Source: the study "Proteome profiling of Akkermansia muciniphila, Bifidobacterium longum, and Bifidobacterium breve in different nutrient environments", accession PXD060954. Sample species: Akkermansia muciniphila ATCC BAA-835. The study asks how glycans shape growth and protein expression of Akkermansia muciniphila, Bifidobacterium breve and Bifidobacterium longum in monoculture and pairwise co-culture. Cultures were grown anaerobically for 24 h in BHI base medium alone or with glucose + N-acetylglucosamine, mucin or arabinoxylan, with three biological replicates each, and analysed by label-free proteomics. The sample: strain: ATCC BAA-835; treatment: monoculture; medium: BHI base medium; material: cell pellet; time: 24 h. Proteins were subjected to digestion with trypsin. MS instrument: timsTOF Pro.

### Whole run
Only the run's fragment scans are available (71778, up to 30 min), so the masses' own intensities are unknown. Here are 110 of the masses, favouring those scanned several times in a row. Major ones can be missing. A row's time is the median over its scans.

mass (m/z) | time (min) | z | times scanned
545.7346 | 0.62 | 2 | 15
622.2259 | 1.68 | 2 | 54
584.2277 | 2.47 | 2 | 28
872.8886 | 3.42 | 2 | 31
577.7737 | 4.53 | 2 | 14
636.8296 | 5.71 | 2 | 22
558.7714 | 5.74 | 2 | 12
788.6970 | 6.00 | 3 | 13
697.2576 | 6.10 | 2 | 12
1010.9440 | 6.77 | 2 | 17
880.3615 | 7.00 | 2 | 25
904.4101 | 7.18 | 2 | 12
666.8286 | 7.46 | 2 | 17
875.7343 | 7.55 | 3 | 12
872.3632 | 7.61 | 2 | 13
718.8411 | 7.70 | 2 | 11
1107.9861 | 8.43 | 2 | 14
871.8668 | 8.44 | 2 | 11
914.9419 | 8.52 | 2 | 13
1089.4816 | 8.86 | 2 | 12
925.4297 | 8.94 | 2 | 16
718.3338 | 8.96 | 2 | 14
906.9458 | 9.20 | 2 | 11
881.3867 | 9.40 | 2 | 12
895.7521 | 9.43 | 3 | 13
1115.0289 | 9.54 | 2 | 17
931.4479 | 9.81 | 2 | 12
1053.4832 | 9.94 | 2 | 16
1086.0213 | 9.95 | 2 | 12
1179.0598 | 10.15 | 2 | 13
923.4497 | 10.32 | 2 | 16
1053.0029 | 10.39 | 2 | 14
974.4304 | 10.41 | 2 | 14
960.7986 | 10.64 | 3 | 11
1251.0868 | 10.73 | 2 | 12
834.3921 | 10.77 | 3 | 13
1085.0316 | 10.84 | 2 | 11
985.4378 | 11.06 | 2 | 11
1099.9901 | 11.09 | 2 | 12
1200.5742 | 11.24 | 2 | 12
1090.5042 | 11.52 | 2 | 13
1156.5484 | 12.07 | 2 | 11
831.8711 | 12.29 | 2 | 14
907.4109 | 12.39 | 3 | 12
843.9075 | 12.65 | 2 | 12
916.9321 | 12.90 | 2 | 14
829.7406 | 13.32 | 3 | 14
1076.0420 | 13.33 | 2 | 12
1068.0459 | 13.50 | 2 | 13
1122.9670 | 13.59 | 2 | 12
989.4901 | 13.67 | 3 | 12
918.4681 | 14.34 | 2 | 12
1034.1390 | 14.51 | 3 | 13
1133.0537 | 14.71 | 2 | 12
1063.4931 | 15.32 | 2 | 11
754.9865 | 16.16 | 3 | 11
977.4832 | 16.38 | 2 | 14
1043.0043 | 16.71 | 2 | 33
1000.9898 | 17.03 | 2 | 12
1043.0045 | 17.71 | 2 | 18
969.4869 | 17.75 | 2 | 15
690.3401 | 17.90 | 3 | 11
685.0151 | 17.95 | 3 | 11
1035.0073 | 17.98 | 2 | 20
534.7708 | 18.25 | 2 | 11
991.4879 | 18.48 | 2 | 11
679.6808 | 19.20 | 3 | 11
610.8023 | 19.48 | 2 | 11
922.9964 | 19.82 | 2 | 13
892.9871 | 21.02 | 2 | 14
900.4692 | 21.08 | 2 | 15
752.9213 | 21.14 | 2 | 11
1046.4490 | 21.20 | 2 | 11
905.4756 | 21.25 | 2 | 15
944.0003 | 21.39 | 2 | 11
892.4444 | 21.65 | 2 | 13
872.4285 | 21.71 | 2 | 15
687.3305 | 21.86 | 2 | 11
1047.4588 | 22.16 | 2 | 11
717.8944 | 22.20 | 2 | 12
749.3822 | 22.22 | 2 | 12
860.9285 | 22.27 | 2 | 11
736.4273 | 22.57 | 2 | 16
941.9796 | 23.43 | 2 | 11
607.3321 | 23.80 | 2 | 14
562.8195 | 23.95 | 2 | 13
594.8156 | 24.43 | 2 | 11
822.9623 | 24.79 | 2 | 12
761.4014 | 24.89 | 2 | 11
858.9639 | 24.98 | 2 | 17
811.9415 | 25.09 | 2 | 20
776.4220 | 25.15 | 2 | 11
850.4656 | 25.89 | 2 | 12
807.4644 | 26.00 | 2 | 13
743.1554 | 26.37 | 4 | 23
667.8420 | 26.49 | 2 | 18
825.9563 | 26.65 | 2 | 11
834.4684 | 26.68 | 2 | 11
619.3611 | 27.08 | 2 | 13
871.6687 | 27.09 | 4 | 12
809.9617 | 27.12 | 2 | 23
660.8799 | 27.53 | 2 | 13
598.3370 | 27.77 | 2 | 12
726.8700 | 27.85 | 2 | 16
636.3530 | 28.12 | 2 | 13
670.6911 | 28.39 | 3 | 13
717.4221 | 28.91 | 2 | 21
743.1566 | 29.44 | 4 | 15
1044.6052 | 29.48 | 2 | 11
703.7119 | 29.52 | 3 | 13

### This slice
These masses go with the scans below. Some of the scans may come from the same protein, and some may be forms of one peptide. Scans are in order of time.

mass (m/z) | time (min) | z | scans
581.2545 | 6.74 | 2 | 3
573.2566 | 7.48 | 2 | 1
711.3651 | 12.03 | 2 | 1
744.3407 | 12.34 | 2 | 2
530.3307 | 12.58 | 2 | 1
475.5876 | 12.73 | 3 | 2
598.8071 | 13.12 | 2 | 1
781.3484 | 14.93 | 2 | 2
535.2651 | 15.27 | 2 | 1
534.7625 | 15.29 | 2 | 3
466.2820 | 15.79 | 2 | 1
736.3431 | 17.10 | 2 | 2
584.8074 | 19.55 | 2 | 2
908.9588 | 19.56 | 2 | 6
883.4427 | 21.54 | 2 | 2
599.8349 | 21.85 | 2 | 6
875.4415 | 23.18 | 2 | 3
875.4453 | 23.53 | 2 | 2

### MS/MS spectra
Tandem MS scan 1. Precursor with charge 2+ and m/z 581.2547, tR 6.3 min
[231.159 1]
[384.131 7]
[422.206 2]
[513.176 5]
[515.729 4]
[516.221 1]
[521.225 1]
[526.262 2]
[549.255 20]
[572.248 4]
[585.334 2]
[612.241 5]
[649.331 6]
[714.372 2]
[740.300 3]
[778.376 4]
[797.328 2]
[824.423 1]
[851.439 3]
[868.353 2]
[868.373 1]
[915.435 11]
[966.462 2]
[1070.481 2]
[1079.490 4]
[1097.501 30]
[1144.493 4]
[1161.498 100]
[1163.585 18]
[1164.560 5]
Assignment: MDHEVQGAM(+15.99)K
Estimated confidence: very high
Ion assignments:
parent: 1161.498
parent-64(2+): 549.255
y_8: 915.435
b_3: 384.131
y_6: 649.331
b_5: 612.241
b_4: 513.176
y_7: 778.376
y_9(2+): 515.729
parent-18(2+): 572.248
y_8-64: 851.439
b_6: 740.300
y_7-64: 714.372
y_4: 422.206
y_6-64: 585.334
y_9-64: 966.462
b_8: 868.353
b_7: 797.328

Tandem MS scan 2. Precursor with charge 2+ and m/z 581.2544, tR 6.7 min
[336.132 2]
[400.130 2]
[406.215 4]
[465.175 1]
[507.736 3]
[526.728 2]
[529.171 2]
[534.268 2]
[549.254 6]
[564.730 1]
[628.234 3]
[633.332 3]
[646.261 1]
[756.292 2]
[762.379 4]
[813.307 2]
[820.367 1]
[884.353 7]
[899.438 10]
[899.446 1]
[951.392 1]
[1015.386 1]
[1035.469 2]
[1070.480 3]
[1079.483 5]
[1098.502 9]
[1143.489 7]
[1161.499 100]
Assignment: M(+15.99)DHEVQGAMK
Estimated confidence: very high
Ion assignments:
parent: 1161.499
y_8: 899.438
b_8: 884.353
parent-64(2+): 549.254
y_7: 762.379
y_4: 406.215
b_5: 628.234
y_6: 633.332
y_9(2+): 507.736
b_4: 529.171
b_3: 400.130
b_6: 756.292
y_5: 534.268
b_7: 813.307
b_9: 1015.386
b_9-64: 951.392

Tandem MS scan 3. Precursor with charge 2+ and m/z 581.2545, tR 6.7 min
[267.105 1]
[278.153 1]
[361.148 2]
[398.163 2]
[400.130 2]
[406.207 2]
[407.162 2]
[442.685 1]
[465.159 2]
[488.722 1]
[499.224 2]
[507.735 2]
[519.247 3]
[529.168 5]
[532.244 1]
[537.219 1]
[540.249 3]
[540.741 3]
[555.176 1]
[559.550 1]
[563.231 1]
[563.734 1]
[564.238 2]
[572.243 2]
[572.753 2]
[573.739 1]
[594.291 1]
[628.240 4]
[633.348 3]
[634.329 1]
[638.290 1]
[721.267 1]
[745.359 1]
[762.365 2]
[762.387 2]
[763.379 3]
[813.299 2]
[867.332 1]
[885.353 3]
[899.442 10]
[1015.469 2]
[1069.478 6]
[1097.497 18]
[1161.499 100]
Same precursor as scan 2 and at about the same time. Shared peaks include scan 2's b_3, b_4, b_5, y_4, y_7, y_8 and y_9(2+).
Assignment: M(+15.99)DHEVQGAMK
Estimated confidence: very high
Ion assignments:
parent: 1161.499
y_8: 899.442
b_4: 529.168
b_5: 628.240
y_6: 633.348
b_5-64: 564.238
y_9(2+): 507.735
parent-18(2+): 572.243
b_7-18(2+): 398.163
y_4: 406.207
b_3: 400.130
y_9-17(2+): 499.224
parent-17(2+): 572.753
y_7: 762.387
b_7(2+): 407.162
b_8-17: 867.332
y_7-17: 745.359
y_2: 278.153
b_8(2+): 442.685

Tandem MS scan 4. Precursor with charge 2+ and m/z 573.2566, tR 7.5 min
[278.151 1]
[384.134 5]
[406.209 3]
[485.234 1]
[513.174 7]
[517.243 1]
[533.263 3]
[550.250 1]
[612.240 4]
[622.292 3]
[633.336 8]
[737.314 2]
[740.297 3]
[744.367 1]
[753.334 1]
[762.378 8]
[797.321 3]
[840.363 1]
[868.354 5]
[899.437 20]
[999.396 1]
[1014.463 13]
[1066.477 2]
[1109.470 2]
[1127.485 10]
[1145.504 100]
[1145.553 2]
Against scan 2, this peptide measures about 16.00 Da lighter. Shared peaks include that scan's y_4, y_6, y_7 and y_8. Shifted by that mass: scan 2's b_3 to 384.134, b_4 to 513.174, b_5 to 612.240, b_6 to 740.297, b_7 to 797.321.
Assignment: MDHEVQGAMK
Estimated confidence: very high
Ion assignments:
parent: 1145.504
y_8: 899.437
y_9: 1014.463
y_7: 762.378
y_6: 633.336
b_4: 513.174
b_8: 868.354
b_3: 384.134
b_5: 612.240
y_4: 406.209
b_7: 797.321
b_6: 740.297
y_5-17: 517.243
b_9: 999.396
y_2: 278.151
a_8: 840.363
y_7-18: 744.367

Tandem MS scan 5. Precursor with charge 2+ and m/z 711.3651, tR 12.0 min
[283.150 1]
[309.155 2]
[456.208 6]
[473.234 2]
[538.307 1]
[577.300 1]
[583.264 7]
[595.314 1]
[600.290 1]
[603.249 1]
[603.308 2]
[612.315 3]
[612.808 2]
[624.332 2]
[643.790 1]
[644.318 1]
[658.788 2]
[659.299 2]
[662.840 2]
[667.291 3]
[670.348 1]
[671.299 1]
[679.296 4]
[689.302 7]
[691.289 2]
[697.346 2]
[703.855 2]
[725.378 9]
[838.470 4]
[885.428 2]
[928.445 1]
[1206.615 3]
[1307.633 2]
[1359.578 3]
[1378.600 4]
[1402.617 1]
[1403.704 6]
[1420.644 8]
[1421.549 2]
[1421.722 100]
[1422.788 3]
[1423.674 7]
Assignment: PTQEQLTSYQVK
Estimated confidence: very high
Ion assignments:
parent: 1421.722
y_6: 725.378
b_4: 456.208
y_7: 838.470
y_10-17: 1206.615
y_10(2+): 612.315
y_10-18(2+): 603.308
y_11-17: 1307.633
b_8: 885.428
b_6: 697.346
y_5: 624.332
y_11(2+): 662.840
b_3-18: 309.155

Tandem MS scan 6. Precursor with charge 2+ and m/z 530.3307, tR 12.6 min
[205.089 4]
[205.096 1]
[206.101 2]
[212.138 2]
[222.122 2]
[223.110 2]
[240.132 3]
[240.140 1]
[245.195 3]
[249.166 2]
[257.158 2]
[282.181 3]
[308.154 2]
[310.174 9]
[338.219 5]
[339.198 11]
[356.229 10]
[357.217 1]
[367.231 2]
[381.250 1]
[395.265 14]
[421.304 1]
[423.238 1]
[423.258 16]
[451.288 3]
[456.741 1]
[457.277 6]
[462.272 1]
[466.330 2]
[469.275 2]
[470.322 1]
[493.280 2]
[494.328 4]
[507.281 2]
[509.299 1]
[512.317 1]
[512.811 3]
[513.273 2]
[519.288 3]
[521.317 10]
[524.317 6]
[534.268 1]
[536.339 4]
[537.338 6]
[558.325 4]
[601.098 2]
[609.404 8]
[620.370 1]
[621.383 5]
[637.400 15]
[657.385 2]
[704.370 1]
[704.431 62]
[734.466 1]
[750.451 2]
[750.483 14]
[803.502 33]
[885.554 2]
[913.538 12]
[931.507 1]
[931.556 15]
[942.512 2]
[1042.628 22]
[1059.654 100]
Assignment: KQVPAILYK
Estimated confidence: very high
Ion assignments:
parent: 1059.654
y_6: 704.431
y_7: 803.502
y_3: 423.258
b_6: 637.400
y_8: 931.556
b_7: 750.483
internal PAIL: 395.265
b_8: 913.538
b_3-17: 339.198
b_3: 356.229
y_2: 310.174
a_6: 609.404
b_5: 524.317
b_8(2+): 457.277
b_3-18: 338.219
y_4: 536.339
internal PAILY: 558.325
internal PAI: 282.181
b_2-17: 240.132
b_2: 257.158
b_7-17(2+): 367.231
a_8: 885.554
internal VPAI: 381.250
b_6-17: 620.370

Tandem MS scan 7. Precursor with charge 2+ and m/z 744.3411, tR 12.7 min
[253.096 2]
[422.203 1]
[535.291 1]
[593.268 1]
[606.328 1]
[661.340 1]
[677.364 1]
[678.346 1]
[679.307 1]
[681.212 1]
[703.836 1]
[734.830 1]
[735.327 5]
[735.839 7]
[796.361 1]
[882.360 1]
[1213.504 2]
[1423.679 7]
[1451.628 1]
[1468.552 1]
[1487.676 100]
Assignment: DHSNDELAAIM(+15.99)AGK
Estimated confidence: high
Ion assignments:
parent: 1487.676
parent-17(2+): 735.839
b_2: 253.096
b_11: 1213.504
b_8: 882.360
b_6-17: 681.212
y_4: 422.203
y_6: 606.328
y_7: 677.364
y_5: 535.291

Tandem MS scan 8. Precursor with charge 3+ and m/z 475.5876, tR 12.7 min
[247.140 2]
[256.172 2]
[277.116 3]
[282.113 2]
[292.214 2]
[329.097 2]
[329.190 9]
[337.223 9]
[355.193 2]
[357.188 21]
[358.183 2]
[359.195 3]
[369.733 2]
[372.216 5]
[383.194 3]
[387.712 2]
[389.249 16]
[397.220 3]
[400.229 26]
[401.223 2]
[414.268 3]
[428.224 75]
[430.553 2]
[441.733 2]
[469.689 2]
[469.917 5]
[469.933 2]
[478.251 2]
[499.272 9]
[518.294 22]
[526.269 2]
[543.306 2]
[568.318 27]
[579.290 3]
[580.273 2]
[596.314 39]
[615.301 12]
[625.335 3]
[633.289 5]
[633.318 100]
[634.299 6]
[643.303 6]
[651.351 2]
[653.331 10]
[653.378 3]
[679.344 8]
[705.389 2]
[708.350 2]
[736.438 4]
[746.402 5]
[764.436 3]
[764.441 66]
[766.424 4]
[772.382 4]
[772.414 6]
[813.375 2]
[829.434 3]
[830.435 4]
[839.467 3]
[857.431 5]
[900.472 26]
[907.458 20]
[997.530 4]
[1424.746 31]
Assignment: RAEAPAT(-18.01)LDETLR
Estimated confidence: high
Ion assignments:
y_5: 633.318
b_4: 428.224
b_6: 596.314
parent: 1424.746
a_6: 568.318
a_4: 400.229
y_8: 900.472
y_4: 518.294
b_3: 357.188
b_9: 907.458
y_3: 389.249
y_5-18: 615.301
a_3: 329.190
y_9(2+): 499.272
b_7: 679.344
parent-17(3+): 469.917
y_6: 746.402
y_9: 997.530
y_7: 829.434
internal AT(-18.01)LD: 383.194
b_6-17: 579.290
y_10-17(2+): 526.269
b_8-18(2+): 387.712
a_7: 651.351
y_8-18(2+): 441.733

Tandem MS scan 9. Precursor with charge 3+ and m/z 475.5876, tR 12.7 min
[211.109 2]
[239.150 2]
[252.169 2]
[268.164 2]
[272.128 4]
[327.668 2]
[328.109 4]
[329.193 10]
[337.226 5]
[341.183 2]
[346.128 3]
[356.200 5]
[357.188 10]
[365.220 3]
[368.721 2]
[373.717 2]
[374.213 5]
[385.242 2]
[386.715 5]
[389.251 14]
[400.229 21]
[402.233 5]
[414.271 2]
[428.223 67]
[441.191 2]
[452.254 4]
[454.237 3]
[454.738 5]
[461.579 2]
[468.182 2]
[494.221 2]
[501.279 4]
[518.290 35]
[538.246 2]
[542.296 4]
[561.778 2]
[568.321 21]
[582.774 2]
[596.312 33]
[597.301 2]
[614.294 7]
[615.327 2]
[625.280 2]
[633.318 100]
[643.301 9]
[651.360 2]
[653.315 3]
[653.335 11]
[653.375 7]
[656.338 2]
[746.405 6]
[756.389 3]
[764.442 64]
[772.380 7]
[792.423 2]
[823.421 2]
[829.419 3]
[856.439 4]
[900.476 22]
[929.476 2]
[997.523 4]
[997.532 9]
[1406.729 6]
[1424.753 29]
Same precursor as scan 8 and at about the same time. Recurring here: scan 8's b_4, b_6, y_3, y_4, y_5, y_6, y_8 and y_9.
Assignment: RAEAPAT(-18.01)LDETLR
Estimated confidence: high
Ion assignments:
y_5: 633.318
b_4: 428.223
a_8: 764.442
y_4: 518.290
b_6: 596.312
parent: 1424.753
y_8: 900.476
a_6: 568.321
a_4: 400.229
y_3: 389.251
a_3: 329.193
b_3: 357.188
y_9: 997.532
y_6: 746.405
b_9(2+): 454.237
internal PAT(-18.01)L: 365.220
internal AT(-18.01)L: 268.164
b_8: 792.423

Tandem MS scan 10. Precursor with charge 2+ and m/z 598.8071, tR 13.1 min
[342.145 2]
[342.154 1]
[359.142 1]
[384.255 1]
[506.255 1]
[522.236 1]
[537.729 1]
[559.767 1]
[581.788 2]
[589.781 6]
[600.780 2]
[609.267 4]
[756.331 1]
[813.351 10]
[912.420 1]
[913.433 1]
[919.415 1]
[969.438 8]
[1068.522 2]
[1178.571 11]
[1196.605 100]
Assignment: KVGVGFSMTDR
Estimated confidence: very high
Ion assignments:
parent: 1196.605
y_7: 813.351
y_9: 969.438
y_5: 609.267
y_10: 1068.522
b_4: 384.255
y_6: 756.331
y_4: 522.236
y_8: 912.420

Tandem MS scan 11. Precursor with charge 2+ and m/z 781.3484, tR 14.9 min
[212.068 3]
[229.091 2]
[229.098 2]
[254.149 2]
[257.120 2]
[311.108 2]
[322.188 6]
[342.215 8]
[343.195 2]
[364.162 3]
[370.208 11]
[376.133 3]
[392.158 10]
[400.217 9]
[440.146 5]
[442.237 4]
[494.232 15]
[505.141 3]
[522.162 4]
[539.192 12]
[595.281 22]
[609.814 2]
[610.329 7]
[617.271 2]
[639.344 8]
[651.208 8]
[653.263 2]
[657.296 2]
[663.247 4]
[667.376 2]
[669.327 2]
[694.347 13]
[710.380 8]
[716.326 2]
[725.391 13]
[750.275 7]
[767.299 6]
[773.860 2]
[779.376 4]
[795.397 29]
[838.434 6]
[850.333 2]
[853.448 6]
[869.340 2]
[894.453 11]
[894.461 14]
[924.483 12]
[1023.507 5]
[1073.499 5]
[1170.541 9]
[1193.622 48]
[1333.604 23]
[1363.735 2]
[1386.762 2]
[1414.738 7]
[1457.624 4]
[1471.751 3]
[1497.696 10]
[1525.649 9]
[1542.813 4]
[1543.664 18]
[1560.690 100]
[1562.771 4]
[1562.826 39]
Assignment: NNYM(+15.99)EVTVTGDFR
Estimated confidence: very high
Ion assignments:
y_7: 795.397
y_11: 1333.604
y_5: 595.281
y_4: 494.232
y_8: 894.461
y_6: 694.347
b_4: 539.192
b_3: 392.158
y_10: 1170.541
b_5-17: 651.208
b_6-17: 750.275
b_6: 767.299
y_2: 322.188
y_9: 1023.507
internal YM(+15.99)E: 440.146
b_4-17: 522.162
b_2-17: 212.068
a_3: 364.162
b_2: 229.091
b_7-18: 850.333

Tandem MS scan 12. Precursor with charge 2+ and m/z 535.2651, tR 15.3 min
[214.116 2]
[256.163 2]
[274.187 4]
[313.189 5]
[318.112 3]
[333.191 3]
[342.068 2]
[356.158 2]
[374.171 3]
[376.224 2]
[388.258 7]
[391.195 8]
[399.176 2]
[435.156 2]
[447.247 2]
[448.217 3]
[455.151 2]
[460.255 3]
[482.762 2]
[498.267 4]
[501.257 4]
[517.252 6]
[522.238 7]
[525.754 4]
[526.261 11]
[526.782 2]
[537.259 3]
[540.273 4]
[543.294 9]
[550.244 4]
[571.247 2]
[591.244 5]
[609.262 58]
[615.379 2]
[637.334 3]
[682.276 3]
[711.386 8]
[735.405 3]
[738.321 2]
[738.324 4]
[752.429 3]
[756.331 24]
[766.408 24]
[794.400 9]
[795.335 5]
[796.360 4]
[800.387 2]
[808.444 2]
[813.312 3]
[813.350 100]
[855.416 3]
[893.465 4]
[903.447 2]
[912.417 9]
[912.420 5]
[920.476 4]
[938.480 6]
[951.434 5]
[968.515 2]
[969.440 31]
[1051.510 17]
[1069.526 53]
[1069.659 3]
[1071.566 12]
Assignment: VGVGFSMTDR via the M+1 peak
Estimated confidence: high
Ion assignments:
y_7: 813.350
y_5: 609.262
y_9: 969.440
y_6: 756.331
parent-18(2+) M+1: 526.261
y_3: 391.195
y_4: 522.238
y_7-18: 795.335
y_9-18: 951.434
y_8: 912.420
b_4: 313.189
parent-18(2+): 525.754
y_6-18: 738.324
b_5: 460.255
y_3-17: 374.171
b_3: 256.163
internal GVG: 214.116

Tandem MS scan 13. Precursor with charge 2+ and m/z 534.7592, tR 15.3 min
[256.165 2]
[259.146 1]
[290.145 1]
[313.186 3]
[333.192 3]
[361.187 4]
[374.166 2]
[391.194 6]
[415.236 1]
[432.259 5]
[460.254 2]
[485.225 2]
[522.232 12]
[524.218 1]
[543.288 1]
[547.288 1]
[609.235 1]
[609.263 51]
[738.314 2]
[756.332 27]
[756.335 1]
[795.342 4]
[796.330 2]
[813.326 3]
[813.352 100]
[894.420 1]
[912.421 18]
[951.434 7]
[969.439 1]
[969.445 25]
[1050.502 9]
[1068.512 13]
Against scan 10, this peptide measures about 128.10 Da lighter. Shared peaks include scan 10's y_4, y_5, y_6, y_7, y_8 and y_9. Moved by the same mass: that scan's b_4 to 256.165 (b_3 here).
Assignment: VGVGFSMTDR
Estimated confidence: very high
Ion assignments:
y_7: 813.352
y_5: 609.263
y_9: 969.445
y_8: 912.421
parent: 1068.512
y_4: 522.232
y_9-18: 951.434
y_3: 391.194
a_5: 432.259
internal GVGF: 361.187
y_7-18: 795.342
b_4: 313.186
y_6-18: 738.314
b_5: 460.254
y_7-17: 796.330
b_3: 256.165
y_9(2+): 485.225
y_3-17: 374.166
y_6: 756.335
y_2: 290.145
b_6: 547.288

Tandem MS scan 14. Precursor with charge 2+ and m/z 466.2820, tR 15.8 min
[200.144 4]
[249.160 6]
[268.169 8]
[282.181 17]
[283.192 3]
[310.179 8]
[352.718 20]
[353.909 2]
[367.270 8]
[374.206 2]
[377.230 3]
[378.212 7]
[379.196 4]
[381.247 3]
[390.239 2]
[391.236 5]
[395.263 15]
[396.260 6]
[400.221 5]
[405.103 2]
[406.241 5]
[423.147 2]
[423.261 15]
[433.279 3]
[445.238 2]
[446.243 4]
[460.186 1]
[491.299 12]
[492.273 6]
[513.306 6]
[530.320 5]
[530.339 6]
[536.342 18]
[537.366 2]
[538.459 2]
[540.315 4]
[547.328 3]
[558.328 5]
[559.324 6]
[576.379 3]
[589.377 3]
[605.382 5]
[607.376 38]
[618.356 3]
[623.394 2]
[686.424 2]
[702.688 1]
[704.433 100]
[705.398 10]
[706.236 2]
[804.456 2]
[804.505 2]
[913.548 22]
Compared with scan 6, the neutral mass is about 128.10 Da lighter. The peaks in common include that scan's y_2, y_3, y_4 and y_6.
Assignment: QVPAILYK
Estimated confidence: very high
Ion assignments:
y_6: 704.433
y_5: 607.376
y_6(2+): 352.718
y_4: 536.342
internal PAI: 282.181
y_3: 423.261
internal PAIL: 395.263
b_5-18: 491.299
y_2: 310.179
b_4-18: 378.212
b_5-17: 492.273
internal PAILY: 558.328
y_3-17: 406.241
b_4-17: 379.196
internal VPAI: 381.247
internal ILY: 390.239

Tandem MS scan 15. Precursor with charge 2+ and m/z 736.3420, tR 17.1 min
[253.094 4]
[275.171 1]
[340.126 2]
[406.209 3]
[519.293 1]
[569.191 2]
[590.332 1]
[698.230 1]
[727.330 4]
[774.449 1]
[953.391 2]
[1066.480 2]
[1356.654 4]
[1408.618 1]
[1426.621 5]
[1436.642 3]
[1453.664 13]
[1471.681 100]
Relative to scan 7, the neutral mass is about 16.00 Da lighter. The peaks in common include that scan's b_2. Moved by the same mass: that scan's y_4 to 406.209, y_5 to 519.293, y_6 to 590.332.
Assignment: DHSNDELAAIMAGK
Estimated confidence: very high
Ion assignments:
parent: 1471.681
parent-18(2+): 727.330
b_2: 253.094
y_13: 1356.654
y_4: 406.209
b_10: 1066.480
b_3: 340.126
b_5: 569.191
b_9: 953.391
b_6: 698.230
y_6: 590.332
y_8: 774.449
y_5: 519.293
y_3: 275.171

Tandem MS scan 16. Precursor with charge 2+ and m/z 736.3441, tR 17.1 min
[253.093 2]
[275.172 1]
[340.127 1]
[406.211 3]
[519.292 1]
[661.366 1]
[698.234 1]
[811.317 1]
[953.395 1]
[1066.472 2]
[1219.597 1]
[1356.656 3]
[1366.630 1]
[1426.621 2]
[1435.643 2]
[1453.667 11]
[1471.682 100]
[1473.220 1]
The same precursor as scan 15 and at about the same time. Recurring here: scan 15's b_3, b_6, b_9, b_10, y_3, y_4, y_5 and y_13.
Assignment: DHSNDELAAIMAGK
Estimated confidence: high
Ion assignments:
parent: 1471.682
y_13: 1356.656
y_4: 406.211
b_10: 1066.472
b_2: 253.093
y_7: 661.366
b_9: 953.395
y_12: 1219.597
b_6: 698.234
y_5: 519.292
b_7: 811.317
y_3: 275.172
b_3: 340.127

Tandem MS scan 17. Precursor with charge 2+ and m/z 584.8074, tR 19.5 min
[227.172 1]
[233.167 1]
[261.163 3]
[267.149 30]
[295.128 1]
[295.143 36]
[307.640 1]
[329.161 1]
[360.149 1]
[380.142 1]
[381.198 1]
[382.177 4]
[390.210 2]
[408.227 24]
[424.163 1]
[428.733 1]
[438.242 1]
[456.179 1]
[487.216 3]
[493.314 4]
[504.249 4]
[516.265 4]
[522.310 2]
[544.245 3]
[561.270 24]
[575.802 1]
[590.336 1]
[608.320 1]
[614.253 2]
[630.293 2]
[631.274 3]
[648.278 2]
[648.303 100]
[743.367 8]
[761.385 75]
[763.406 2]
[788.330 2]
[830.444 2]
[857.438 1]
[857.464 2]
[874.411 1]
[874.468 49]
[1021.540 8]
Assignment: FFLLSGNTNR
Estimated confidence: very high
Ion assignments:
y_6: 648.303
y_7: 761.385
y_8: 874.468
b_2: 295.143
a_2: 267.149
b_3: 408.227
y_5: 561.270
y_7-18: 743.367
y_9: 1021.540
y_4: 504.249
y_5-17: 544.245
y_6-17: 631.274
y_4-17: 487.216
y_6-18: 630.293
y_3: 390.210
y_7(2+): 381.198
internal SGNT: 360.149
y_8-17: 857.438
b_5-18: 590.336
parent-18(2+): 575.802
y_8-18(2+): 428.733

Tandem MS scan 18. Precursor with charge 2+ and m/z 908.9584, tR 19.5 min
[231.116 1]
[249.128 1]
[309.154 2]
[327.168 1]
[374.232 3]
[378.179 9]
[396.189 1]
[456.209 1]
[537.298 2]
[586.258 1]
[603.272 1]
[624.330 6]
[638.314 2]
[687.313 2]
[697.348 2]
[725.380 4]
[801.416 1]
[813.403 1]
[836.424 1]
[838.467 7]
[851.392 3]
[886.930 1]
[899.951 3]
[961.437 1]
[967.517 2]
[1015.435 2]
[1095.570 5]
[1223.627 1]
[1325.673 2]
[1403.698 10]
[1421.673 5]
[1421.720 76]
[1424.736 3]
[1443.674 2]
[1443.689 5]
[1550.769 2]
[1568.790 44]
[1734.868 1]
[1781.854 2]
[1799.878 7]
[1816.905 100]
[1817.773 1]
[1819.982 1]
Against scan 5, the neutral mass is about 395.19 Da heavier. Recurring here: that scan's y_5, y_6 and y_7. Shifted by that mass: scan 5's b_4 to 851.392 (b_7 here).
Assignment: FTFPTQEQLTSYQVK
Estimated confidence: very high
Ion assignments:
parent: 1816.905
y_12: 1421.720
y_13: 1568.790
y_12-18: 1403.698
b_3-18: 378.179
y_7: 838.467
y_5: 624.330
y_9: 1095.570
y_6: 725.380
parent-18(2+): 899.951
b_7: 851.392
internal PTQEQL: 697.348
y_4: 537.298
y_13-18: 1550.769
internal PTQ-18: 309.154
b_12: 1443.674
internal PTQE: 456.209
b_2: 249.128
b_3: 396.189
y_10: 1223.627
b_2-18: 231.116
internal PTQ: 327.168
b_8-18: 961.437

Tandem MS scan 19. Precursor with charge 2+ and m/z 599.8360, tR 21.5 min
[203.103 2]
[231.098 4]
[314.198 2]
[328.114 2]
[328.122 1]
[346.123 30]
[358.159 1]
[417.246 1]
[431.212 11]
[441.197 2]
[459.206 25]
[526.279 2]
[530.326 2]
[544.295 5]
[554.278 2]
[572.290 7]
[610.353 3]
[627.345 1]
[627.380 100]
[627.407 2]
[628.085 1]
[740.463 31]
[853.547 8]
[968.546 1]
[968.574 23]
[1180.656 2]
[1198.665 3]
Assignment: TEDIIPLLER
Estimated confidence: very high
Ion assignments:
y_5: 627.380
y_6: 740.463
b_3: 346.123
b_4: 459.206
y_8: 968.574
a_4: 431.212
y_7: 853.547
b_5: 572.290
a_5: 544.295
b_2: 231.098
parent: 1198.665
y_5-17: 610.353
b_5-18: 554.278
y_4: 530.326
b_4-18: 441.197
b_3-18: 328.114
a_2: 203.103
internal EDI: 358.159
y_3: 417.246

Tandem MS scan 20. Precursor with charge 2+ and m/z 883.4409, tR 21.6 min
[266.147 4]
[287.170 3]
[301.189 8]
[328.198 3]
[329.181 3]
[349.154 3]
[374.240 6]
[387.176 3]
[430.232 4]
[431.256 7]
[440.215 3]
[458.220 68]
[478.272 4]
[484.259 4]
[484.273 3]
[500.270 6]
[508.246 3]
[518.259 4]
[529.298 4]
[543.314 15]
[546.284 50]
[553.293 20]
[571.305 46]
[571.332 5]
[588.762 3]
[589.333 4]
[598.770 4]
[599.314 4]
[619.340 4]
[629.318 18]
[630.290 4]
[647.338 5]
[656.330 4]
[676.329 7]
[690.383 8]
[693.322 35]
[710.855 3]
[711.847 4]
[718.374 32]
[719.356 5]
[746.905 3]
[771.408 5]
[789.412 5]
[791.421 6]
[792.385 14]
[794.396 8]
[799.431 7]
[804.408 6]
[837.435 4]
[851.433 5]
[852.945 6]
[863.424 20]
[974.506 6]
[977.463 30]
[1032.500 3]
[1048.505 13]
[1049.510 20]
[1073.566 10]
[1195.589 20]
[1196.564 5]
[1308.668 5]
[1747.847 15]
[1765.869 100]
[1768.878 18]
Assignment: ASGLELFANAVM(+15.99)N(+0.98)GGGLK
Estimated confidence: very high
Ion assignments:
parent: 1765.869
b_5: 458.220
y_6: 546.284
b_6: 571.305
y_7: 693.322
b_7: 718.374
y_10: 977.463
y_12: 1195.589
y_9: 863.424
b_6-18: 553.293
a_6: 543.314
y_8: 792.385
y_11: 1048.505
b_11: 1073.566
a_7: 690.383
y_5: 431.256
y_9-64: 799.431
y_16(2+): 804.408
y_4: 374.240
b_10: 974.506
b_8: 789.412
b_8-18: 771.408
y_13: 1308.668
y_14(2+): 719.356
a_5: 430.232
b_4: 329.181
b_5-18: 440.215
y_14-17(2+): 710.855

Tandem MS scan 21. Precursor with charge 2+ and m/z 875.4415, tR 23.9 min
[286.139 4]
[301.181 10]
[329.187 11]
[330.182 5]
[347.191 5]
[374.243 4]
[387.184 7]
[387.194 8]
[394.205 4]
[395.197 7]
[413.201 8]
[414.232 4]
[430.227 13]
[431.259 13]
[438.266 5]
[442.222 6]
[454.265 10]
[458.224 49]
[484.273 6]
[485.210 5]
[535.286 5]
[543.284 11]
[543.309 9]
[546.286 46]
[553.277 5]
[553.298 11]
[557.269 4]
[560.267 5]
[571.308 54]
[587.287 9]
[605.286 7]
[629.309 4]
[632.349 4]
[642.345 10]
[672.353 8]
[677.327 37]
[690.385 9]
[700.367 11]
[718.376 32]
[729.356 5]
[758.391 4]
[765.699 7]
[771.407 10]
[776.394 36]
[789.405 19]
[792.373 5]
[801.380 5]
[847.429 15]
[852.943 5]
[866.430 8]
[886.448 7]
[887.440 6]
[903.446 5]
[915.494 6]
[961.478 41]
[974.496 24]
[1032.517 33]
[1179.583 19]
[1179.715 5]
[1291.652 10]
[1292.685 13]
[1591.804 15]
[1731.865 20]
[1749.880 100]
Relative to scan 20, the neutral mass is about 16.00 Da lighter. Recurring here: that scan's b_5, b_6, b_7, b_8, b_10, y_4, y_5 and y_6. Moved by the same mass: that scan's y_7 to 677.327, y_8 to 776.394, y_9 to 847.429, y_10 to 961.478, y_11 to 1032.517.
Assignment: ASGLELFANAVMN(+0.98)GGGLK
Estimated confidence: very high
Ion assignments:
parent: 1749.880
b_6: 571.308
b_5: 458.224
y_6: 546.286
y_10: 961.478
y_7: 677.327
y_8: 776.394
y_11: 1032.517
b_7: 718.376
b_10: 974.496
y_12: 1179.583
b_8: 789.405
y_9: 847.429
y_16: 1591.804
y_13: 1292.685
a_5: 430.227
y_5: 431.259
b_4: 329.187
b_6-18: 553.298
b_7-18: 700.367
b_8-18: 771.407
a_6: 543.309
a_7: 690.385
parent-18(2+): 866.430
b_9-17: 886.448
b_9: 903.446
y_5-17: 414.232
y_4: 374.243

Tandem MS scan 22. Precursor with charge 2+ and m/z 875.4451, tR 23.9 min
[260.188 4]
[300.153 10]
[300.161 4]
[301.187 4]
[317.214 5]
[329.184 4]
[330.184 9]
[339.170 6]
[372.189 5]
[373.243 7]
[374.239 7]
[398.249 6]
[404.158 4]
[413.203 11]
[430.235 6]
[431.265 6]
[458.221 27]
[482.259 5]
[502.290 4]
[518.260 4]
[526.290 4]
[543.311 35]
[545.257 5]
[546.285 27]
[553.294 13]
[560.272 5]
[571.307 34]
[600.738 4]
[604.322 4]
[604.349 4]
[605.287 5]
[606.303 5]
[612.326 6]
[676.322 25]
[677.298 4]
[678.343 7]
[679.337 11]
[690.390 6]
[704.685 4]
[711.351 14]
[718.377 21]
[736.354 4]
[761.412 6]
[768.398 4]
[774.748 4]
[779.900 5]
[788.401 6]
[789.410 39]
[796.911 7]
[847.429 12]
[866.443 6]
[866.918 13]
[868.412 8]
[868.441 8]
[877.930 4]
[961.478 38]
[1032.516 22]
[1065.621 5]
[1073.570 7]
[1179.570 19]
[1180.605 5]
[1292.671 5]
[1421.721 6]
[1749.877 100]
Same precursor as scan 21 and at about the same time. Recurring here: that scan's y_4, y_5, y_6, y_9, y_10, y_11, y_12 and y_13.
Assignment: ASGLELFANAVMN(+0.98)GGGLK
Estimated confidence: very high
Ion assignments:
parent: 1749.877
b_8: 789.410
y_10: 961.478
a_6: 543.311
b_6: 571.307
b_5: 458.221
y_6: 546.285
y_11: 1032.516
b_7: 718.377
y_12: 1179.570
y_14(2+): 711.351
b_6-18: 553.294
parent-17(2+): 866.918
y_9: 847.429
internal GLE: 300.153
y_4: 374.239
b_11: 1073.570
a_8: 761.412
y_5: 431.265
y_14: 1421.721
parent-18(2+): 866.443
y_3: 317.214
y_13: 1292.671
b_4: 329.184
a_4: 301.187

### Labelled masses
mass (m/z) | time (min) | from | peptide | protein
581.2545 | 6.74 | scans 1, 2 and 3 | MDHEVQGAM(+15.99)K | Peptidase M16 domain protein (B2UPD6)
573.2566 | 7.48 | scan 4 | MDHEVQGAMK | Peptidase M16 domain protein (B2UPD6)
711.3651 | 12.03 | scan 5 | PTQEQLTSYQVK | Peptidase M16 domain protein (B2UPD6)
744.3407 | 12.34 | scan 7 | DHSNDELAAIM(+15.99)AGK | Peptidase M16 domain protein (B2UPD6)
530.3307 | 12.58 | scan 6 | KQVPAILYK | Peptidase M16 domain protein (B2UPD6)
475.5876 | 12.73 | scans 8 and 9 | RAEAPAT(-18.01)LDETLR | Peptidase M16 domain protein (B2UPD6)
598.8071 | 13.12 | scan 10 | KVGVGFSMTDR | Peptidase M16 domain protein (B2UPD6)
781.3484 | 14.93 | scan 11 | NNYM(+15.99)EVTVTGDFR | Peptidase M16 domain protein (B2UPD6)
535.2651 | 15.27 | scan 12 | VGVGFSMTDR via the M+1 peak | Peptidase M16 domain protein (B2UPD6)
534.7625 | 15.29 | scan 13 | VGVGFSMTDR | Peptidase M16 domain protein (B2UPD6)
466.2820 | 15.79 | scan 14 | QVPAILYK | Peptidase M16 domain protein (B2UPD6)
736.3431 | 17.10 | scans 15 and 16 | DHSNDELAAIMAGK | Peptidase M16 domain protein (B2UPD6)
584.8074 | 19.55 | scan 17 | FFLLSGNTNR | Peptidase M16 domain protein (B2UPD6)
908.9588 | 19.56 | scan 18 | FTFPTQEQLTSYQVK | Peptidase M16 domain protein (B2UPD6)
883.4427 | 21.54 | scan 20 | ASGLELFANAVM(+15.99)N(+0.98)GGGLK | Peptidase M16 domain protein (B2UPD6)
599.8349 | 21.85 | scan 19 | TEDIIPLLER | Peptidase M16 domain protein (B2UPD6)
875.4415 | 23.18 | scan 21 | ASGLELFANAVMN(+0.98)GGGLK | Peptidase M16 domain protein (B2UPD6)
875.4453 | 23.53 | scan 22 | ASGLELFANAVMN(+0.98)GGGLK | Peptidase M16 domain protein (B2UPD6)

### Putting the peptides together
- Scans 1, 2, 3, 4, 5, 6, 7, 8, 9, 10, 11, 12, 13, 14, 15, 16, 17, 18, 19, 20, 21 and 22: 13 peptides of Peptidase M16 domain protein (Amuc_0576, B2UPD6). These scans cover residues 537-589, 627-645, 650-664, 676-698 and 706-718 of its 1442 residues.